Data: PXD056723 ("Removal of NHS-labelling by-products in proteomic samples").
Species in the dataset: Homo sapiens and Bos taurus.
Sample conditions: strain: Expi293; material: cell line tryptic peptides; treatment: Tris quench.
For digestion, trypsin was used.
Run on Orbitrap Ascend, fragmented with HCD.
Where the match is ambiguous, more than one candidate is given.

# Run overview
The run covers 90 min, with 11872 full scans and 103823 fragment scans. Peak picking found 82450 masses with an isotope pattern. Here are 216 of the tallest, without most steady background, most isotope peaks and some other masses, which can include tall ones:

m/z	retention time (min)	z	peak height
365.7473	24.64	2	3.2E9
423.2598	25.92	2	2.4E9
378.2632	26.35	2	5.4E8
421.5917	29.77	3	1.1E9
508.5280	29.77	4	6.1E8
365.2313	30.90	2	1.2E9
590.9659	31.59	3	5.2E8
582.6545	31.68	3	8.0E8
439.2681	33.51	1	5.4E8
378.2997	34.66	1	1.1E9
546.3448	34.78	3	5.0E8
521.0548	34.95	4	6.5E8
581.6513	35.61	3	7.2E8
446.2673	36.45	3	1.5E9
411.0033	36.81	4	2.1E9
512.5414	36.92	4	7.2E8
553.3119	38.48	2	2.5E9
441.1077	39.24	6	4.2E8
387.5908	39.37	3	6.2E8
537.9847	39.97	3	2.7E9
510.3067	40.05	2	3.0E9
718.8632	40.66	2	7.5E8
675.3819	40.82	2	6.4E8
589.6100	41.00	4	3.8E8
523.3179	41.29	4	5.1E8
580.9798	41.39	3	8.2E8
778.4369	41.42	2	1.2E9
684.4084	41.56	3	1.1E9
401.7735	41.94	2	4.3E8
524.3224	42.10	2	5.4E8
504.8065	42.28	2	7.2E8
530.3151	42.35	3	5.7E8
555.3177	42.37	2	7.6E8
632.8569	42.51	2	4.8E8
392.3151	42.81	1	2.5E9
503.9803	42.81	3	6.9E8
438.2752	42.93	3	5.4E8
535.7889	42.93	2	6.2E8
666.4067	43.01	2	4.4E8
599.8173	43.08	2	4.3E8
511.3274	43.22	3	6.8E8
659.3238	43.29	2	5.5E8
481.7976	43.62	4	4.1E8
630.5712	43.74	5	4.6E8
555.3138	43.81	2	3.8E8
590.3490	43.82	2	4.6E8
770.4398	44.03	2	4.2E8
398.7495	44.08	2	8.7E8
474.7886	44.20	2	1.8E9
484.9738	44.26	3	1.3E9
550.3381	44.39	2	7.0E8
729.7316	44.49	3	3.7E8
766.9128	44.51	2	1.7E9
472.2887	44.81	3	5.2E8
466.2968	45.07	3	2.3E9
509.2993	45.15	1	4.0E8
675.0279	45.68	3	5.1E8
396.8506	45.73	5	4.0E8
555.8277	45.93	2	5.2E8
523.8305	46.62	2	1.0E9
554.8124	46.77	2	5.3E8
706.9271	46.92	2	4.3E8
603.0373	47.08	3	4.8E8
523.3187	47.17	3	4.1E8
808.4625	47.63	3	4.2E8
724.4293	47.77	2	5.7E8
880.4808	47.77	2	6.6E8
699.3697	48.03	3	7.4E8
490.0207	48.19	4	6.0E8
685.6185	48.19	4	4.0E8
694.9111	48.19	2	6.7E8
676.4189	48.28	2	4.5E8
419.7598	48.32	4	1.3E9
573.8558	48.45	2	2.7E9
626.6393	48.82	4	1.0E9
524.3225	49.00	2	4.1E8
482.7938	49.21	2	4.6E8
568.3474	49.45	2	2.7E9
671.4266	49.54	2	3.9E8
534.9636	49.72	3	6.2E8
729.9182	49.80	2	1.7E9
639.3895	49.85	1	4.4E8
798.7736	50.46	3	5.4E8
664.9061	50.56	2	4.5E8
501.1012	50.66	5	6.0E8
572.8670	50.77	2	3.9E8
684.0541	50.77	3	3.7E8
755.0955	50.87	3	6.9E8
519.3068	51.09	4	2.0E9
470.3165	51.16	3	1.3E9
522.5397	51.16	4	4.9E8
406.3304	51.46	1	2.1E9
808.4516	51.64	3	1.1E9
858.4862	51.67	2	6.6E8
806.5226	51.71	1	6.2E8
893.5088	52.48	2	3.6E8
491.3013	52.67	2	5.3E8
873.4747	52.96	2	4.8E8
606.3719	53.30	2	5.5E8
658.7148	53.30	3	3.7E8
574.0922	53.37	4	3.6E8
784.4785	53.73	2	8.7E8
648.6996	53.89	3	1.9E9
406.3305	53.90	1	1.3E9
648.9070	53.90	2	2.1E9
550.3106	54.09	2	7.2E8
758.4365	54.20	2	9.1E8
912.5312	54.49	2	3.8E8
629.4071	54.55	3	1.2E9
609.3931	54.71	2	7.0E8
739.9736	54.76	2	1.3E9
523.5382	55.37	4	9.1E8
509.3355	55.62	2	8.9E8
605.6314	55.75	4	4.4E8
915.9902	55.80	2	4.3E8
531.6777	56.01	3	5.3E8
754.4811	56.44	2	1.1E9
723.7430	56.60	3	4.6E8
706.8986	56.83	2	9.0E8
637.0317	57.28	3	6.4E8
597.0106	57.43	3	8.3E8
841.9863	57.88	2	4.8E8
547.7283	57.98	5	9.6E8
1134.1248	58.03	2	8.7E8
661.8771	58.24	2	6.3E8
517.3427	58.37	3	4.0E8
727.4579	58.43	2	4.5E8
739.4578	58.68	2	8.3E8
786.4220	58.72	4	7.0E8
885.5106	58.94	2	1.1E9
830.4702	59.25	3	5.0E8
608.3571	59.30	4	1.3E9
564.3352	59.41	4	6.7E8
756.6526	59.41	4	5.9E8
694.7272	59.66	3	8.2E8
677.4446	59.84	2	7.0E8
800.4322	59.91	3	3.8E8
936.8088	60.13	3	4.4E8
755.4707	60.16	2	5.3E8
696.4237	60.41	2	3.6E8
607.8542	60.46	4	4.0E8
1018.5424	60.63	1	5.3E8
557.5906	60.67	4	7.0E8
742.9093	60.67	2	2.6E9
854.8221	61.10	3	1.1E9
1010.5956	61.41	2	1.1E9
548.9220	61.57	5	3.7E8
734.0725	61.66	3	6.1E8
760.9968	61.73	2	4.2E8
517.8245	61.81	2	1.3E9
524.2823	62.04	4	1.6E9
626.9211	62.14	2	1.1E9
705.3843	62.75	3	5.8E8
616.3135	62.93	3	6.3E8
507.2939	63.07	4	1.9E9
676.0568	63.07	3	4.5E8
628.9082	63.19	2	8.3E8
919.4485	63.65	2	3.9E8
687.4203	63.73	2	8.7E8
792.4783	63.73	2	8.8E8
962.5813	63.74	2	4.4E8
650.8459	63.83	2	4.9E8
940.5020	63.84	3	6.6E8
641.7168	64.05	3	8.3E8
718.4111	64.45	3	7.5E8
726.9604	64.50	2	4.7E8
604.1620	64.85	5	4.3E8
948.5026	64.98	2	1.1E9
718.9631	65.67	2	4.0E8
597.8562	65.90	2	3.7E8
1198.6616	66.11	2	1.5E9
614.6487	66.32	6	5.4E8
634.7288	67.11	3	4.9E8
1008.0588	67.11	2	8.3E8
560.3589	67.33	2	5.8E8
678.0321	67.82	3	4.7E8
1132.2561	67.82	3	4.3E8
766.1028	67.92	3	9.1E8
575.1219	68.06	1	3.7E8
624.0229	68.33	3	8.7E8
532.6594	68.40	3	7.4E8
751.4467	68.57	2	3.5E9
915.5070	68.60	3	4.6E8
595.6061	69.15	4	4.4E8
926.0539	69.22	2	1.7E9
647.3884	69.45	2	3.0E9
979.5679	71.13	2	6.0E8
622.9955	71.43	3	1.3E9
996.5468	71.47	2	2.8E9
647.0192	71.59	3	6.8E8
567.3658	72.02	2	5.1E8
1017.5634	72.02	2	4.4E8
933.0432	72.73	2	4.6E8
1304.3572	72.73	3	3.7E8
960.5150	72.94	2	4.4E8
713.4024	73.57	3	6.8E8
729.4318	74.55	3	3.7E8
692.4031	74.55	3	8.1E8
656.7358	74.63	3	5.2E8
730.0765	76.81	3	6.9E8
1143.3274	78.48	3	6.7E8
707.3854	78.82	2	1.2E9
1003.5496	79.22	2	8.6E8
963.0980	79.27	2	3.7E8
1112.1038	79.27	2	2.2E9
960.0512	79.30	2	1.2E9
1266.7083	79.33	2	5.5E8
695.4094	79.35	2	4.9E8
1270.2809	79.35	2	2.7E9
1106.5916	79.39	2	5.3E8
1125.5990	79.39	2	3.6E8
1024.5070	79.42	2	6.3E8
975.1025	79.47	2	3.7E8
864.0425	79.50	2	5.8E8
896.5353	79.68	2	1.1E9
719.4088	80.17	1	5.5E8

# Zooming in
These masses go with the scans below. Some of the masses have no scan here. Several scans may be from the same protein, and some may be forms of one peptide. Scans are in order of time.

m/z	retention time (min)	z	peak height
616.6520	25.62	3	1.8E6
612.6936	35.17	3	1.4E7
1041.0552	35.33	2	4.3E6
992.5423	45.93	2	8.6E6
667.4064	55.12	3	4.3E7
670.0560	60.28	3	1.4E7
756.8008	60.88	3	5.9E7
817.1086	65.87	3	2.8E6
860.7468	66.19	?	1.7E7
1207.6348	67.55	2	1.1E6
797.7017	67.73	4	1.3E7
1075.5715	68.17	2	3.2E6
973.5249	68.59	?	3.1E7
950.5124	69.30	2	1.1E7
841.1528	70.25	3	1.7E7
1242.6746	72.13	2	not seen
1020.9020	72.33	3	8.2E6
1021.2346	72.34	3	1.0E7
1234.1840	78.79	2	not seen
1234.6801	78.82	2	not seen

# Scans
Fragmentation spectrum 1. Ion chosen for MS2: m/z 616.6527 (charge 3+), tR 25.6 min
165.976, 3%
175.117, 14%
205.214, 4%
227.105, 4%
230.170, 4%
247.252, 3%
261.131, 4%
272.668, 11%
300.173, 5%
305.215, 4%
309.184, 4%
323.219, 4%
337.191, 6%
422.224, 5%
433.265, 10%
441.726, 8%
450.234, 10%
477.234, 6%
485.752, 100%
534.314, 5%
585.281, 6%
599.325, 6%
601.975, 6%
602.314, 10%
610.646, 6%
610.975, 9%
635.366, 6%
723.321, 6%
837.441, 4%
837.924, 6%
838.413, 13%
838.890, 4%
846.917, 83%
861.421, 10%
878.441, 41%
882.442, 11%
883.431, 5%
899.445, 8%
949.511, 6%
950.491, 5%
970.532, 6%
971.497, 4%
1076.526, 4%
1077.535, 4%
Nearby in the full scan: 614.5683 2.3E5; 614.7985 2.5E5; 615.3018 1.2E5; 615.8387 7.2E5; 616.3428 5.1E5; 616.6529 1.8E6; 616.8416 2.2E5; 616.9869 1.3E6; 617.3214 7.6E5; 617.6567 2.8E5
Marked peaks: 175.117 (y1+), 272.668 (y4++), 337.191 (y5++), 899.445 (y7+), 450.234 (y7++), 485.752 (y8++), 433.265 (b1+), 534.314 (b2+), 635.366 (b3+), 878.441 (b5+), 882.442 (y7-NH3+), 441.726 (y7-NH3++), 477.234 (y8-NH3++), 861.421 (b5-NH3+), 610.646 (parent-H2O+++), 610.975 (parent-NH3+++)
Peptide: (+304.21)-QTTQDAPEEVRNR - very strong
Source protein: Spliceosome-associated protein CWC15 homolog (CWC15, Q9P013)

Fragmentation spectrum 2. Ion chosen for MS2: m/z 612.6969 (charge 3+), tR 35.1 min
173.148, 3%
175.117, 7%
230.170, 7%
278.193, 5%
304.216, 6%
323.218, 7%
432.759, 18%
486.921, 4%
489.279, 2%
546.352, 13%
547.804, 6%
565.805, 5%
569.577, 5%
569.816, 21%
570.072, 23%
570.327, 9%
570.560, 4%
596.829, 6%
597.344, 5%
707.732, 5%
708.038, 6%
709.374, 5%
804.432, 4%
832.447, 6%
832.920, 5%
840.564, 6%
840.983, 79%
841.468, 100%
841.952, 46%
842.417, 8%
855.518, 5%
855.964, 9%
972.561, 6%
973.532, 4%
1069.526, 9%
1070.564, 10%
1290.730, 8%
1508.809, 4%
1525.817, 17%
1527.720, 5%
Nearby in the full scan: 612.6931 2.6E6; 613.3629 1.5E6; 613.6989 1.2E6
Marked peaks: 175.117 (y1+), 304.216 (y2++), 432.759 (y4++), 597.344 (y7++), 1290.730 (y8+), 546.352 (b2+), 972.561 (b6+)
Peptide: (+42.01)-AK(+304.21)PLTDQEK(+304.21)R - strong
Source protein: Glycogen phosphorylase, liver form (PYGL, P06737)

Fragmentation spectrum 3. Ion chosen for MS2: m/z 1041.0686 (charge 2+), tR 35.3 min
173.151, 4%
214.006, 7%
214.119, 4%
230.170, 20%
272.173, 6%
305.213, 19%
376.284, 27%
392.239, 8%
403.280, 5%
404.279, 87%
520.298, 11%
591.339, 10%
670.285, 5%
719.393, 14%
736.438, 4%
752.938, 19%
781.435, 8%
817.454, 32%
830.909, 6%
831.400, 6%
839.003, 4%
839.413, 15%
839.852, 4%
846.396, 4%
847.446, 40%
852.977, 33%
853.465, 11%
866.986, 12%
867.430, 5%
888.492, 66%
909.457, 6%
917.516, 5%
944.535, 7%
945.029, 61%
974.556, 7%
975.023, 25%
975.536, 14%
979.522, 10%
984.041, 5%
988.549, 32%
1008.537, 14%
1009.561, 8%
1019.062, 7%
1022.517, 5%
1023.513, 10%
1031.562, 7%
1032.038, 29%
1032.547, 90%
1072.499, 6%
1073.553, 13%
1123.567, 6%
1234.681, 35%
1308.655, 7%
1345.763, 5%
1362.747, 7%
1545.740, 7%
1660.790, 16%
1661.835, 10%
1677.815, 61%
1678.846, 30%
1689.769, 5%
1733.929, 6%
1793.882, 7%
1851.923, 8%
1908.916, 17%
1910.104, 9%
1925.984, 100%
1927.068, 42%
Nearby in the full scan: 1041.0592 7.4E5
Marked peaks: 1009.561 (y7+), 1234.681 (y9+), 1362.747 (y10+), 781.435 (y12++), 392.239 (b1+), 520.298 (b2+), 591.339 (b3+), 719.393 (b4+), 847.446 (b5+), 752.938 (b8++), 817.454 (b9++), 852.977 (b10++), 888.492 (b11++), 945.029 (b12++), 988.549 (b13++), 1032.547 (parent-NH3++), 305.213 (tag ion)
Peptide: (+304.21)-SQAQQPQK(+304.21)EAALSS - very strong
Source protein: Protein LSM12 (LSM12, Q3MHD2)

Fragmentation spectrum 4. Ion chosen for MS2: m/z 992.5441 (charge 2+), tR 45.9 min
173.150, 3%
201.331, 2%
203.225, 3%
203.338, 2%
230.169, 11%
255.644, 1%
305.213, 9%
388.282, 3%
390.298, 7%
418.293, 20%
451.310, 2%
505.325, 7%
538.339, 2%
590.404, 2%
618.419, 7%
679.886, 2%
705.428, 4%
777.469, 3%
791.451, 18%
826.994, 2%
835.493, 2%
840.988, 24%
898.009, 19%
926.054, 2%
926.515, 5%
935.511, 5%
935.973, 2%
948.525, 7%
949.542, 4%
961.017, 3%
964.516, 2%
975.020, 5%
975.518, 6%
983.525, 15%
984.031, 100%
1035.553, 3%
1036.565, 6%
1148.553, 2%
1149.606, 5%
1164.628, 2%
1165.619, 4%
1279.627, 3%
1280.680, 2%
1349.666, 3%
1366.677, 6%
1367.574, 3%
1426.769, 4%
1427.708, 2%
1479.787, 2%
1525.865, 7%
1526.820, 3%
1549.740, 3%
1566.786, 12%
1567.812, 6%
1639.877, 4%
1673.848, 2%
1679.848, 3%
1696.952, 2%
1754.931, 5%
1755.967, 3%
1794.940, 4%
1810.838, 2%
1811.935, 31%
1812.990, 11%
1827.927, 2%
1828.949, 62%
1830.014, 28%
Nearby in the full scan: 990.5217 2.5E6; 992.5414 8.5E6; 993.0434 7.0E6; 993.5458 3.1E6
Marked peaks: 835.493 (y5+), 949.542 (y6+), 1036.565 (y7+), 1165.619 (y8+), 1279.627 (y9+), 1366.677 (y10+), 1479.787 (y11+), 1566.786 (y12+), 418.293 (b1+), 505.325 (b2+), 618.419 (b3+), 948.525 (b6+), 1035.553 (b7+), 1149.606 (b8+), 791.451 (b9++), 840.988 (b10++), 898.009 (b11++), 926.515 (b12++), 1349.666 (y10-NH3+), 1549.740 (y12-NH3+), 390.298 (a1+), 983.525 (parent-H2O++), 984.031 (parent-NH3++), 305.213 (tag ion)
Peptide: (+304.21)-ISLSNESNK(+304.21)VNGN - very strong
Source protein: Glycogen phosphorylase, liver form (PYGL, P06737)

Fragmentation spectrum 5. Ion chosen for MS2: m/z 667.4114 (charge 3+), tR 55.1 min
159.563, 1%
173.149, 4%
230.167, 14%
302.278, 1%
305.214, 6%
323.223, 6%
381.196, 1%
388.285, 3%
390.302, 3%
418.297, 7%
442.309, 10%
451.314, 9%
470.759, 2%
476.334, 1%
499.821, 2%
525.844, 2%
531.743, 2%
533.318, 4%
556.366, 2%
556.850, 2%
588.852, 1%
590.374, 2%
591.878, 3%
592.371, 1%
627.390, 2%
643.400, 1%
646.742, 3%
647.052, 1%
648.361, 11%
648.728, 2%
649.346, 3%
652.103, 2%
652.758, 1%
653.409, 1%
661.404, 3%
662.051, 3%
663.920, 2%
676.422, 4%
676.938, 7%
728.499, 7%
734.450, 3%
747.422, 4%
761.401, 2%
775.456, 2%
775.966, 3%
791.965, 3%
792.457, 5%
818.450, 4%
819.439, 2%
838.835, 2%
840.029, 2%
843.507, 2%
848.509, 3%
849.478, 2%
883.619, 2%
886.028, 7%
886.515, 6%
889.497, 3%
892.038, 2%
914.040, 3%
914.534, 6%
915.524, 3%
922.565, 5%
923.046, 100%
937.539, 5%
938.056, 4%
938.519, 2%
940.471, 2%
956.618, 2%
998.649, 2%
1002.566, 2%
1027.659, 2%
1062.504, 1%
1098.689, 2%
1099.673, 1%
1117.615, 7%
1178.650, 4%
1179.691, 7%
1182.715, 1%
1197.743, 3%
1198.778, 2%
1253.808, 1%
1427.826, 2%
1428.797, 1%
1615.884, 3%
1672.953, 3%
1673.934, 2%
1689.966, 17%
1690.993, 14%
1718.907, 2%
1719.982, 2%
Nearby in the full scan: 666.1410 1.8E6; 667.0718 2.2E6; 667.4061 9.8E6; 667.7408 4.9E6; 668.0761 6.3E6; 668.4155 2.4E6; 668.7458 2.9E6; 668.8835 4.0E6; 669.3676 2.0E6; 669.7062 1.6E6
Marked peaks: 451.314 (y1+), 883.619 (y2+), 442.309 (y2++), 998.649 (y3+), 499.821 (y3++), 556.366 (y4++), 591.878 (y5++), 1253.808 (y6+), 676.938 (y7++), 734.450 (y8++), 791.965 (y9++), 418.297 (b1+), 533.318 (b2+), 648.361 (b3+), 747.422 (b4+), 818.450 (b5+), 889.497 (b6+), 1002.566 (b7+), 1117.615 (b8+), 775.456 (b9++), 390.302 (a1+), 661.404 (parent-H2O+++), 305.214 (tag ion)
Peptide: (+304.21)-IDDVAALDK(+304.21)K(+304.21) - strong
Source protein: Glycogen phosphorylase, liver form (PYGL, P06737)

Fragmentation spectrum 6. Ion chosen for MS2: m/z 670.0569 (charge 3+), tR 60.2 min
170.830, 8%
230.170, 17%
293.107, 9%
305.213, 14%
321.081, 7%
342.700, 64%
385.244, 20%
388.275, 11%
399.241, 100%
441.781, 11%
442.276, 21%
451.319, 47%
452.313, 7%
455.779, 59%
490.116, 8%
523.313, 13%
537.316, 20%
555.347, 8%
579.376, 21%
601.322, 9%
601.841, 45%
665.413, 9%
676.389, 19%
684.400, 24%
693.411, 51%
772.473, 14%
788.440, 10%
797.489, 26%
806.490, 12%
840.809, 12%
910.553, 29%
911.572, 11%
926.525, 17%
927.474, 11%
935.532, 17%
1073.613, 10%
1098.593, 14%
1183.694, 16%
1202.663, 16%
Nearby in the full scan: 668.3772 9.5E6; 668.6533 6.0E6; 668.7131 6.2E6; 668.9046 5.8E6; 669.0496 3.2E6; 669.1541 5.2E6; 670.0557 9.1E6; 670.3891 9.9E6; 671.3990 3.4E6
Marked peaks: 451.319 (y1+), 579.376 (y2+), 693.411 (y3+), 806.490 (y4+), 935.532 (y5+), 1098.593 (y6+), 442.276 (b1+), 555.347 (b2+), 684.400 (b3+), 342.700 (b3++), 797.489 (b4+), 399.241 (b4++), 910.553 (b5+), 455.779 (b5++), 1073.613 (b6+), 537.316 (b6++), 1202.663 (b7+), 601.841 (b7++), 676.389 (y3-NH3+), 305.213 (tag ion)
Peptide: (+304.21)-HLEIIYEINQK(+304.21) - very strong
Source protein: Glycogen phosphorylase, liver form (PYGL, P06737)

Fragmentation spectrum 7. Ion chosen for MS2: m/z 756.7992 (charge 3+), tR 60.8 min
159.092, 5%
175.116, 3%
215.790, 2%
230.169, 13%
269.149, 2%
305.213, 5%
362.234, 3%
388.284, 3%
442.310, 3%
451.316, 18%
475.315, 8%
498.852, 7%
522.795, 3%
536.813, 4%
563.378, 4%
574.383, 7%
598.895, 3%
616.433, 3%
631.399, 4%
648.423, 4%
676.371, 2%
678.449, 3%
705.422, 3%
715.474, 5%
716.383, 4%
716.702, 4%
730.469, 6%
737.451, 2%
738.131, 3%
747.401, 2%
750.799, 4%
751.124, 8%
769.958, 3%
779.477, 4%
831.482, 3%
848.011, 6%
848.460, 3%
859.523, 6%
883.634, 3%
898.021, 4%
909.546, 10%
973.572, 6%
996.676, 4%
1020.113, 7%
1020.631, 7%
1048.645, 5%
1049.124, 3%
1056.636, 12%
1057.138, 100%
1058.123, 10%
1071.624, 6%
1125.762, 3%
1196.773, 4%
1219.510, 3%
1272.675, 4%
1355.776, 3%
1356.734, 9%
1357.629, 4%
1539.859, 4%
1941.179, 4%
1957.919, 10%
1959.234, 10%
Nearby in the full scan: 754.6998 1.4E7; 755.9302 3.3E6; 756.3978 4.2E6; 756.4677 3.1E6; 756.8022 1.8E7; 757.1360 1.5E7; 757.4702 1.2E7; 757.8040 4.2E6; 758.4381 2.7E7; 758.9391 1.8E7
Marked peaks: 451.316 (y1+), 442.310 (y2++), 498.852 (y3++), 1125.762 (y4+), 563.378 (y4++), 1196.773 (y5+), 598.895 (y5++), 648.423 (y6++), 769.958 (y8++), 848.011 (y10++), 362.234 (b1+), 475.315 (b2+), 574.383 (b3+), 631.399 (b4+), 730.469 (b5+), 859.523 (b6+), 973.572 (b7+), 909.546 (b12++), 750.799 (parent-H2O+++), 751.124 (parent-NH3+++), 305.213 (tag ion)
Peptide: (+304.21)-GIVGVENVAELK(+304.21)K(+304.21) - very strong
Source protein: Glycogen phosphorylase, liver form (PYGL, P06737)

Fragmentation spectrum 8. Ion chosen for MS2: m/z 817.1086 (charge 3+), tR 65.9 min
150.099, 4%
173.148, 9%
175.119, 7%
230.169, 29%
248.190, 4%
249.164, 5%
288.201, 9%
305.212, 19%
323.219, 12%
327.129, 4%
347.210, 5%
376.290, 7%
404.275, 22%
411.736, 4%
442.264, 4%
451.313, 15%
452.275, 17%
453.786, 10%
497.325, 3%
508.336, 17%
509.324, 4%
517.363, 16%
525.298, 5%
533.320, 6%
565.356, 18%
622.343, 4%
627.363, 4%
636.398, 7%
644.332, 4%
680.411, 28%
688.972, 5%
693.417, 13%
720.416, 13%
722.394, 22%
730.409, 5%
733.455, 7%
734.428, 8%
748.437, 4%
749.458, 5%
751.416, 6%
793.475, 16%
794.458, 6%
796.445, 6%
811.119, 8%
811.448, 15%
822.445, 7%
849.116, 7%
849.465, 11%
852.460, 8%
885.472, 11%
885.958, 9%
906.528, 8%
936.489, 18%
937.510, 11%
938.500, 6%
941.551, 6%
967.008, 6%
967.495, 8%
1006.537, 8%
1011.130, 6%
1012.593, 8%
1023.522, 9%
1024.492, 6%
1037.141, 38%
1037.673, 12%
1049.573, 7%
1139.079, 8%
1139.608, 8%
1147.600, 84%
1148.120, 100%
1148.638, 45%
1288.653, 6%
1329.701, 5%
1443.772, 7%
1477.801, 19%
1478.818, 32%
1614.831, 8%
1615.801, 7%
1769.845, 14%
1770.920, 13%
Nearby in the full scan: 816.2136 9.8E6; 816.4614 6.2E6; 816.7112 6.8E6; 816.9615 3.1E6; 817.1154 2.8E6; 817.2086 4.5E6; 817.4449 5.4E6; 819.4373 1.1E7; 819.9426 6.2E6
Marked peaks: 175.119 (y1+), 288.201 (y2+), 453.786 (y5++), 1443.772 (y9+), 722.394 (y9++), 885.472 (y12++), 967.008 (y13++), 1023.522 (y14++), 404.275 (b1+), 517.363 (b2+), 1006.537 (b6+), 376.290 (a1+), 811.119 (parent-H2O+++), 811.448 (parent-NH3+++), 305.212 (tag ion)
Peptide: (+304.21)-VLYPNDNFFEGK(+304.21)ELR - strong
Source protein: Glycogen phosphorylase, liver form (PYGL, P06737) (or a close relative)

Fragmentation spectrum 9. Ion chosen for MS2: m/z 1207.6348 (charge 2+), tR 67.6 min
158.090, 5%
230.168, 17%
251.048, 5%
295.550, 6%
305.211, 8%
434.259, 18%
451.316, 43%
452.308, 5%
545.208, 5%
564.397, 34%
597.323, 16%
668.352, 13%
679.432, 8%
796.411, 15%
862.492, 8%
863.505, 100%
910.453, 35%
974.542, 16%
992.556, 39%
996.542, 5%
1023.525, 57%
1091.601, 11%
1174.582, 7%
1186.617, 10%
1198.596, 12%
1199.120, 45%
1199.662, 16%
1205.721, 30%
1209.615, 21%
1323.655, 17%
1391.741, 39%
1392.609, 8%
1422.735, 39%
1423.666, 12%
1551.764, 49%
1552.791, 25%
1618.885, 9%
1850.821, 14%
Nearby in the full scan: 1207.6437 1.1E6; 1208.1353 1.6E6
Marked peaks: 451.316 (y1+), 564.397 (y2+), 679.432 (y3+), 863.505 (y5+), 992.556 (y6+), 1091.601 (y7+), 1391.741 (y9+), 1618.885 (y11+), 434.259 (b1+), 597.323 (b2+), 668.352 (b3+), 796.411 (b4+), 910.453 (b5+), 1023.525 (b6+), 1209.615 (b7+), 1323.655 (b8+), 1422.735 (b9+), 1551.764 (b10+), 974.542 (y6-H2O+), 1199.120 (parent-NH3++), 305.211 (tag ion)
Peptide: (+304.21)-EYAQNIWNVEPSDLK(+304.21) - very strong
Source protein: Glycogen phosphorylase, liver form (PYGL, P06737)

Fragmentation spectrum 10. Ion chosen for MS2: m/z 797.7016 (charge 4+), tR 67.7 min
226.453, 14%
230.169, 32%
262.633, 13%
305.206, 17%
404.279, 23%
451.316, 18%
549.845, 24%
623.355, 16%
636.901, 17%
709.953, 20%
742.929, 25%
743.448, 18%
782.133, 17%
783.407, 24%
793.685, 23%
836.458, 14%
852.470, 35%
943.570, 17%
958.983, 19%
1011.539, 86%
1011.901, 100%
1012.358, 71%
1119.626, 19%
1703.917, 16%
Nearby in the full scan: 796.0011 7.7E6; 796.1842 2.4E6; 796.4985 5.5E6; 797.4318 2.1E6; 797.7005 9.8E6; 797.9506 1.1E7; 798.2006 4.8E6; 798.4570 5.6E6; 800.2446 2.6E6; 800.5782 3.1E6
Marked peaks: 451.316 (y1+), 636.901 (y5++), 742.929 (y7++), 404.279 (b1+), 549.845 (b4++), 1703.917 (b9+), 852.470 (b9++)
Peptide: (+304.21)-VFK(+304.21)DFSELEPDK(+304.21)FQNK(+304.21) - strong
Source protein: Glycogen phosphorylase, liver form (PYGL, P06737)

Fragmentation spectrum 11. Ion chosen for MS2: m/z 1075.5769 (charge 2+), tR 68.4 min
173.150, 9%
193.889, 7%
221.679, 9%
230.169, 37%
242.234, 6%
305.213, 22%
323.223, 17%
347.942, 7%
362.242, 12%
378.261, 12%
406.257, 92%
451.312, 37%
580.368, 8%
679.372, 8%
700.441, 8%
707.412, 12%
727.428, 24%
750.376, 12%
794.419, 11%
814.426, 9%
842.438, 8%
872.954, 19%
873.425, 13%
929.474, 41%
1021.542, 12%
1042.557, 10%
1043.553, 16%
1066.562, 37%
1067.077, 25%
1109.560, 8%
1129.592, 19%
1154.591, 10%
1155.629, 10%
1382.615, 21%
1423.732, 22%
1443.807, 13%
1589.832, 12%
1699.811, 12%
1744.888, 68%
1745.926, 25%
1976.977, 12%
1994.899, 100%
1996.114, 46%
Marked peaks: 451.312 (y1+), 580.368 (y2+), 727.428 (y3+), 842.438 (y4+), 929.474 (y5+), 1042.557 (y6+), 1129.592 (y7+), 1744.888 (y13+), 872.954 (y13++), 406.257 (b1+), 707.412 (b4+), 794.419 (b5+), 1021.542 (b7+), 1423.732 (b11+), 1699.811 (b13+), 378.261 (a1+), 1066.562 (parent-H2O++), 1067.077 (parent-NH3++), 305.213 (tag ion)
Peptide: (+304.21)-TPGFSVQSISDFEK(+304.21) - very strong
Source protein: Protein AATF (AATF, Q9NY61)

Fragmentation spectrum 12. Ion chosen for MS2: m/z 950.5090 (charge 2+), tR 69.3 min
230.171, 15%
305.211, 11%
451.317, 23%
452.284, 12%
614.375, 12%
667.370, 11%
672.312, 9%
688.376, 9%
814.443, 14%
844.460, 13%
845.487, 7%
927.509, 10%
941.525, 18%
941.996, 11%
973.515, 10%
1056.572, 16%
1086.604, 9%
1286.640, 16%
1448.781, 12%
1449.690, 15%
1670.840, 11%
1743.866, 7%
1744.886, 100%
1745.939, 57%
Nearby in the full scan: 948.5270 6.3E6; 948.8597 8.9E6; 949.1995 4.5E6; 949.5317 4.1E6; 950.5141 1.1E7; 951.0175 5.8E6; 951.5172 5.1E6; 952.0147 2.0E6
Marked peaks: 451.317 (y1+), 614.375 (y2+), 844.460 (y4+), 973.515 (y5+), 1086.604 (y6+), 1448.781 (y9+), 452.284 (b1+), 667.370 (b3+), 814.443 (b4+), 927.509 (b5+), 1056.572 (b6+), 1286.640 (b8+), 941.525 (parent-H2O++), 941.996 (parent-NH3++), 305.211 (tag ion)
Peptide: (+304.21)-FSQFLETEYK(+304.21) - very strong
Source protein: Glycogen phosphorylase, liver form (PYGL, P06737)

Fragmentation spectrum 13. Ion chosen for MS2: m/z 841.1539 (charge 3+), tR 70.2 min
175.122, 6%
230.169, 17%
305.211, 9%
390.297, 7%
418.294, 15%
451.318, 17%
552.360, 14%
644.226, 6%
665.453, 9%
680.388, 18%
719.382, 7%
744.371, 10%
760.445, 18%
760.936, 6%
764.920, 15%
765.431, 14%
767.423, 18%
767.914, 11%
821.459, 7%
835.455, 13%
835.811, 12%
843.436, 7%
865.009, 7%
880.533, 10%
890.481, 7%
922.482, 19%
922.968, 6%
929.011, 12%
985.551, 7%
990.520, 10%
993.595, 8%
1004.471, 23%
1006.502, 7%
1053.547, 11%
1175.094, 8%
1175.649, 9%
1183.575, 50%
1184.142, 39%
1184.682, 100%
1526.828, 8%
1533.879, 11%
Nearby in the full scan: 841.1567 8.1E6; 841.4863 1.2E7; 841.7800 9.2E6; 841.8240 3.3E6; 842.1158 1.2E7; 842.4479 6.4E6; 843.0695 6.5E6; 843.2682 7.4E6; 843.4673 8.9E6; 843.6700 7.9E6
Marked peaks: 451.318 (y1+), 552.360 (y2+), 665.453 (y3+), 880.533 (y5+), 418.294 (b1+), 719.382 (b4+), 764.920 (b8++), 821.459 (b9++), 929.011 (b11++), 985.551 (b12++), 390.297 (a1+), 305.211 (tag ion)
Peptide: (+304.21)-IGEDYVK(+304.21)DLSQLTK(+304.21) - very strong
Source protein: Glycogen phosphorylase, liver form (PYGL, P06737)

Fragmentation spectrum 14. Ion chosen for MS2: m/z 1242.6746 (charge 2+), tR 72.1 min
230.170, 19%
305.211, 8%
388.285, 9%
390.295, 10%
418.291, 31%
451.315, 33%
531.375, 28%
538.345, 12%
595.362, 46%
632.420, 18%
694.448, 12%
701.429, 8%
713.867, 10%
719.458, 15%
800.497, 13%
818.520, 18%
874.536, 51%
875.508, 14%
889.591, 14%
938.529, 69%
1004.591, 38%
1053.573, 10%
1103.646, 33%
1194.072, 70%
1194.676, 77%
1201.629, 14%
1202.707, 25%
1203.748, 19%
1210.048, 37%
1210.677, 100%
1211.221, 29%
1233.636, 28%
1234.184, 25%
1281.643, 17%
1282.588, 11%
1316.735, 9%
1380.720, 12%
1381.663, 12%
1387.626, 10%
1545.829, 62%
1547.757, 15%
Marked peaks: 451.315 (y1+), 538.345 (y2+), 595.362 (y3+), 694.448 (y4+), 938.529 (y6+), 1053.573 (y7+), 1281.643 (y9+), 1380.720 (y10+), 418.291 (b1+), 531.375 (b2+), 632.420 (b3+), 719.458 (b4+), 818.520 (b5+), 1004.591 (b7+), 1103.646 (b8+), 1202.707 (b9+), 1545.829 (b12+), 800.497 (b5-H2O+), 390.295 (a1+), 305.211 (tag ion)
Peptide: (+304.21)-LITSVADVVNNDPM(+15.99)VGSK(+304.21) as its M+1 isotope - very strong
Source protein: Glycogen phosphorylase, liver form (PYGL, P06737)

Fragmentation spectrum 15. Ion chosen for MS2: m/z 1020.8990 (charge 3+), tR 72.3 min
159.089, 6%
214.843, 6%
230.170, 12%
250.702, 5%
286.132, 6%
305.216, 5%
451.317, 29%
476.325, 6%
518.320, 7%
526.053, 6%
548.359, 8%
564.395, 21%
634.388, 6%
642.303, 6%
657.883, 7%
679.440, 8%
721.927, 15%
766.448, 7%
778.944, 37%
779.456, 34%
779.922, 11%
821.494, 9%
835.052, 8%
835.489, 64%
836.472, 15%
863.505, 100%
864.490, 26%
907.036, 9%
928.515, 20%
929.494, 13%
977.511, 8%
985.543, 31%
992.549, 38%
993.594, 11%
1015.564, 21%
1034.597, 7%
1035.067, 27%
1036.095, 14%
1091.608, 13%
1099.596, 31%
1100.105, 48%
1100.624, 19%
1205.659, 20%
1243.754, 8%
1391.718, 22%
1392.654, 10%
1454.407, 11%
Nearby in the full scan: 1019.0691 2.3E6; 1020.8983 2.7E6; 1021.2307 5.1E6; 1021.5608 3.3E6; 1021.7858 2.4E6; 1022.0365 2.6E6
Against scan 9, this peptide measures about 646.42 Da heavier. Shared peaks include that scan's y1+, y2+, y3+, y5+, y6+, y7+ and y9+. Moved by the same mass: scan 9's b2+ to 1243.754 (b5+ here).
Marked peaks: 451.317 (y1+), 564.395 (y2+), 679.440 (y3+), 766.448 (y4+), 863.505 (y5+), 992.549 (y6+), 1091.608 (y7+), 1205.659 (y8+), 1391.718 (y9+), 476.325 (b3++), 1243.754 (b5+), 657.883 (b6++), 721.927 (b7++), 778.944 (b8++), 835.489 (b9++), 928.515 (b10++), 985.543 (b11++), 1035.067 (b12++), 1099.596 (b13++), 159.089 (imm W), 1100.105 (b13++ isotope)
Peptide: (+304.21)-TIK(+304.21)EYAQNIWNVEPSDLK(+304.21) - very strong
Source protein: Glycogen phosphorylase, liver form (PYGL, P06737)

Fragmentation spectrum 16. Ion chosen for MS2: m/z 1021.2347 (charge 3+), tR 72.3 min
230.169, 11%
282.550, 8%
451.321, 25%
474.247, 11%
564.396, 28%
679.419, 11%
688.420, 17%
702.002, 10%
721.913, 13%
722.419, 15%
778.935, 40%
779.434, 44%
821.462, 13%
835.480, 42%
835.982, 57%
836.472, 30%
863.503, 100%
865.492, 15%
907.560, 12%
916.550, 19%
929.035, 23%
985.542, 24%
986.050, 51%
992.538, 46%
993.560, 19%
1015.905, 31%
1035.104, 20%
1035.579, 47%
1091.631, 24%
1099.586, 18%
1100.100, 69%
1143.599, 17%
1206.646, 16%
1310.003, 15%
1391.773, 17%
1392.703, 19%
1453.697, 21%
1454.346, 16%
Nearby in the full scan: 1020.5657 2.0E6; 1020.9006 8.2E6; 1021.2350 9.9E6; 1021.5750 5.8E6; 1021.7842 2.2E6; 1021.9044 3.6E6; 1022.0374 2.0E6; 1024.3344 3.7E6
Against scan 15, the neutral mass is about 1.01 Da heavier. The peaks in common include that scan's y1+, y2+, y5+ and y7+. Shifted by that mass, divided by the ion's charge: that scan's b7++ to 722.419, b8++ to 779.434, b9++ to 835.982, b10++ to 929.035, b11++ to 986.050.
Marked peaks: 451.321 (y1+), 564.396 (y2+), 679.419 (y3+), 863.503 (y5+), 1091.631 (y7+), 1391.773 (y9+), 722.419 (b7++), 779.434 (b8++), 835.982 (b9++), 929.035 (b10++), 986.050 (b11++), 1035.579 (b12++), 1100.100 (b13++)
Peptide: (+304.21)-TIK(+304.21)EYAQ(+0.98)NIWNVEPSDLK(+304.21) - moderate / (+304.21)-TIK(+304.21)EYAQN(+0.98)IWNVEPSDLK(+304.21) - very weak
These differ only in where the modification sits.
Source protein: Glycogen phosphorylase, liver form (PYGL, P06737)

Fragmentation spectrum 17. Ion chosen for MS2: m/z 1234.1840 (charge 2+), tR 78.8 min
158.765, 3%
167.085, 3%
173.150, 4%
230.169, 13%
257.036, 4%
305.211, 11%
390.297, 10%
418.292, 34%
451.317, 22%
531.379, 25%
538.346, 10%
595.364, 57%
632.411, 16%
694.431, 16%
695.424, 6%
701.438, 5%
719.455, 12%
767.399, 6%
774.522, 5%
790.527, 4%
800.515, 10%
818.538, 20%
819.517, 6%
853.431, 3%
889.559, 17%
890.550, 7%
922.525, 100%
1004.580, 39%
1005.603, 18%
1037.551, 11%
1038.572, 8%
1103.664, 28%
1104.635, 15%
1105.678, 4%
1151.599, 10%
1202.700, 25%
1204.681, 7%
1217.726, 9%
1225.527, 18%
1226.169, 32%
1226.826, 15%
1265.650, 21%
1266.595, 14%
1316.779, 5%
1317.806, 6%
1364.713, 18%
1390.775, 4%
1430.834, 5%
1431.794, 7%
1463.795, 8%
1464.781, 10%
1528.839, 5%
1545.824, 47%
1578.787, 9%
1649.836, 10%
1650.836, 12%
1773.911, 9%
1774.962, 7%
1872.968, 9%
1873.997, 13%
Marked peaks: 451.317 (y1+), 538.346 (y2+), 595.364 (y3+), 694.431 (y4+), 922.525 (y6+), 1037.551 (y7+), 1151.599 (y8+), 1265.650 (y9+), 1364.713 (y10+), 1463.795 (y11+), 1578.787 (y12+), 1649.836 (y13+), 418.292 (b1+), 531.379 (b2+), 632.411 (b3+), 719.455 (b4+), 818.538 (b5+), 889.559 (b6+), 1004.580 (b7+), 1103.664 (b8+), 1202.700 (b9+), 1316.779 (b10+), 1430.834 (b11+), 1545.824 (b12+), 1773.911 (b14+), 1872.968 (b15+), 701.438 (b4-H2O+), 800.515 (b5-H2O+), 1528.839 (b12-NH3+), 390.297 (a1+), 790.527 (a5+), 305.211 (tag ion), 1650.836 (y13+ isotope)
Peptide: (+304.21)-LITSVADVVNNDPMVGSK(+304.21) - very strong
Source protein: Glycogen phosphorylase, liver form (PYGL, P06737)

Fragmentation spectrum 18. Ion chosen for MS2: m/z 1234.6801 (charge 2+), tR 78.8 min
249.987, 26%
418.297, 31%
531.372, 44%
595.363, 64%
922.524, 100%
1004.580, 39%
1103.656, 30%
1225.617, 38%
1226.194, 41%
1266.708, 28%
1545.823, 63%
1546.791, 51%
Marked peaks: 595.363 (y3+), 922.524 (y6+), 418.297 (b1+), 531.372 (b2+), 1004.580 (b7+), 1103.656 (b8+), 1545.823 (b12+)
Peptide: (+304.21)-LITSVADVVNNDPMVGSK(+304.21) as its M+1 isotope - strong
Source protein: Glycogen phosphorylase, liver form (PYGL, P06737)

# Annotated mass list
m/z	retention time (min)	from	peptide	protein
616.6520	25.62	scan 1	(+304.21)-QTTQDAPEEVRNR	CWC15
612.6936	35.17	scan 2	(+42.01)-AK(+304.21)PLTDQEK(+304.21)R	PYGL
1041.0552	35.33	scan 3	(+304.21)-SQAQQPQK(+304.21)EAALSS	LSM12
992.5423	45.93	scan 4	(+304.21)-ISLSNESNK(+304.21)VNGN	PYGL
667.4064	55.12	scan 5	(+304.21)-IDDVAALDK(+304.21)K(+304.21)	PYGL
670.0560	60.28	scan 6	(+304.21)-HLEIIYEINQK(+304.21)	PYGL
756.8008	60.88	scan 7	(+304.21)-GIVGVENVAELK(+304.21)K(+304.21)	PYGL
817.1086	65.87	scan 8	(+304.21)-VLYPNDNFFEGK(+304.21)ELR	PYGL (or a close relative)
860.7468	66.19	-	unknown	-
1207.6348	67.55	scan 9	(+304.21)-EYAQNIWNVEPSDLK(+304.21)	PYGL
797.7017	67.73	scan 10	(+304.21)-VFK(+304.21)DFSELEPDK(+304.21)FQNK(+304.21)	PYGL
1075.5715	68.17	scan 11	(+304.21)-TPGFSVQSISDFEK(+304.21)	AATF
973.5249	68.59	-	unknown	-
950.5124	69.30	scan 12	(+304.21)-FSQFLETEYK(+304.21)	PYGL
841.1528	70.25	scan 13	(+304.21)-IGEDYVK(+304.21)DLSQLTK(+304.21)	PYGL
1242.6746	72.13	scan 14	(+304.21)-LITSVADVVNNDPM(+15.99)VGSK(+304.21) as its M+1 isotope	PYGL
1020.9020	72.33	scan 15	(+304.21)-TIK(+304.21)EYAQNIWNVEPSDLK(+304.21)	PYGL
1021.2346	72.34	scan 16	(+304.21)-TIK(+304.21)EYAQ(+0.98)NIWNVEPSDLK(+304.21) (site uncertain)	PYGL
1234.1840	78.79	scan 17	(+304.21)-LITSVADVVNNDPMVGSK(+304.21)	PYGL
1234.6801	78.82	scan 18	(+304.21)-LITSVADVVNNDPMVGSK(+304.21) as its M+1 isotope	PYGL

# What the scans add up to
- Scans 2, 4, 5, 6, 7, 8, 9, 10, 12, 13, 14, 15, 16, 17 and 18: 12 peptides of Glycogen phosphorylase, liver form (PYGL, P06737). These scans cover residues 2-11, 18-30, 279-293, 400-410, 468-483, 508-521, 546-555, 623-640, 716-725 and 817-847 of its 847 residues. 1 of the peptides could also come from a close relative.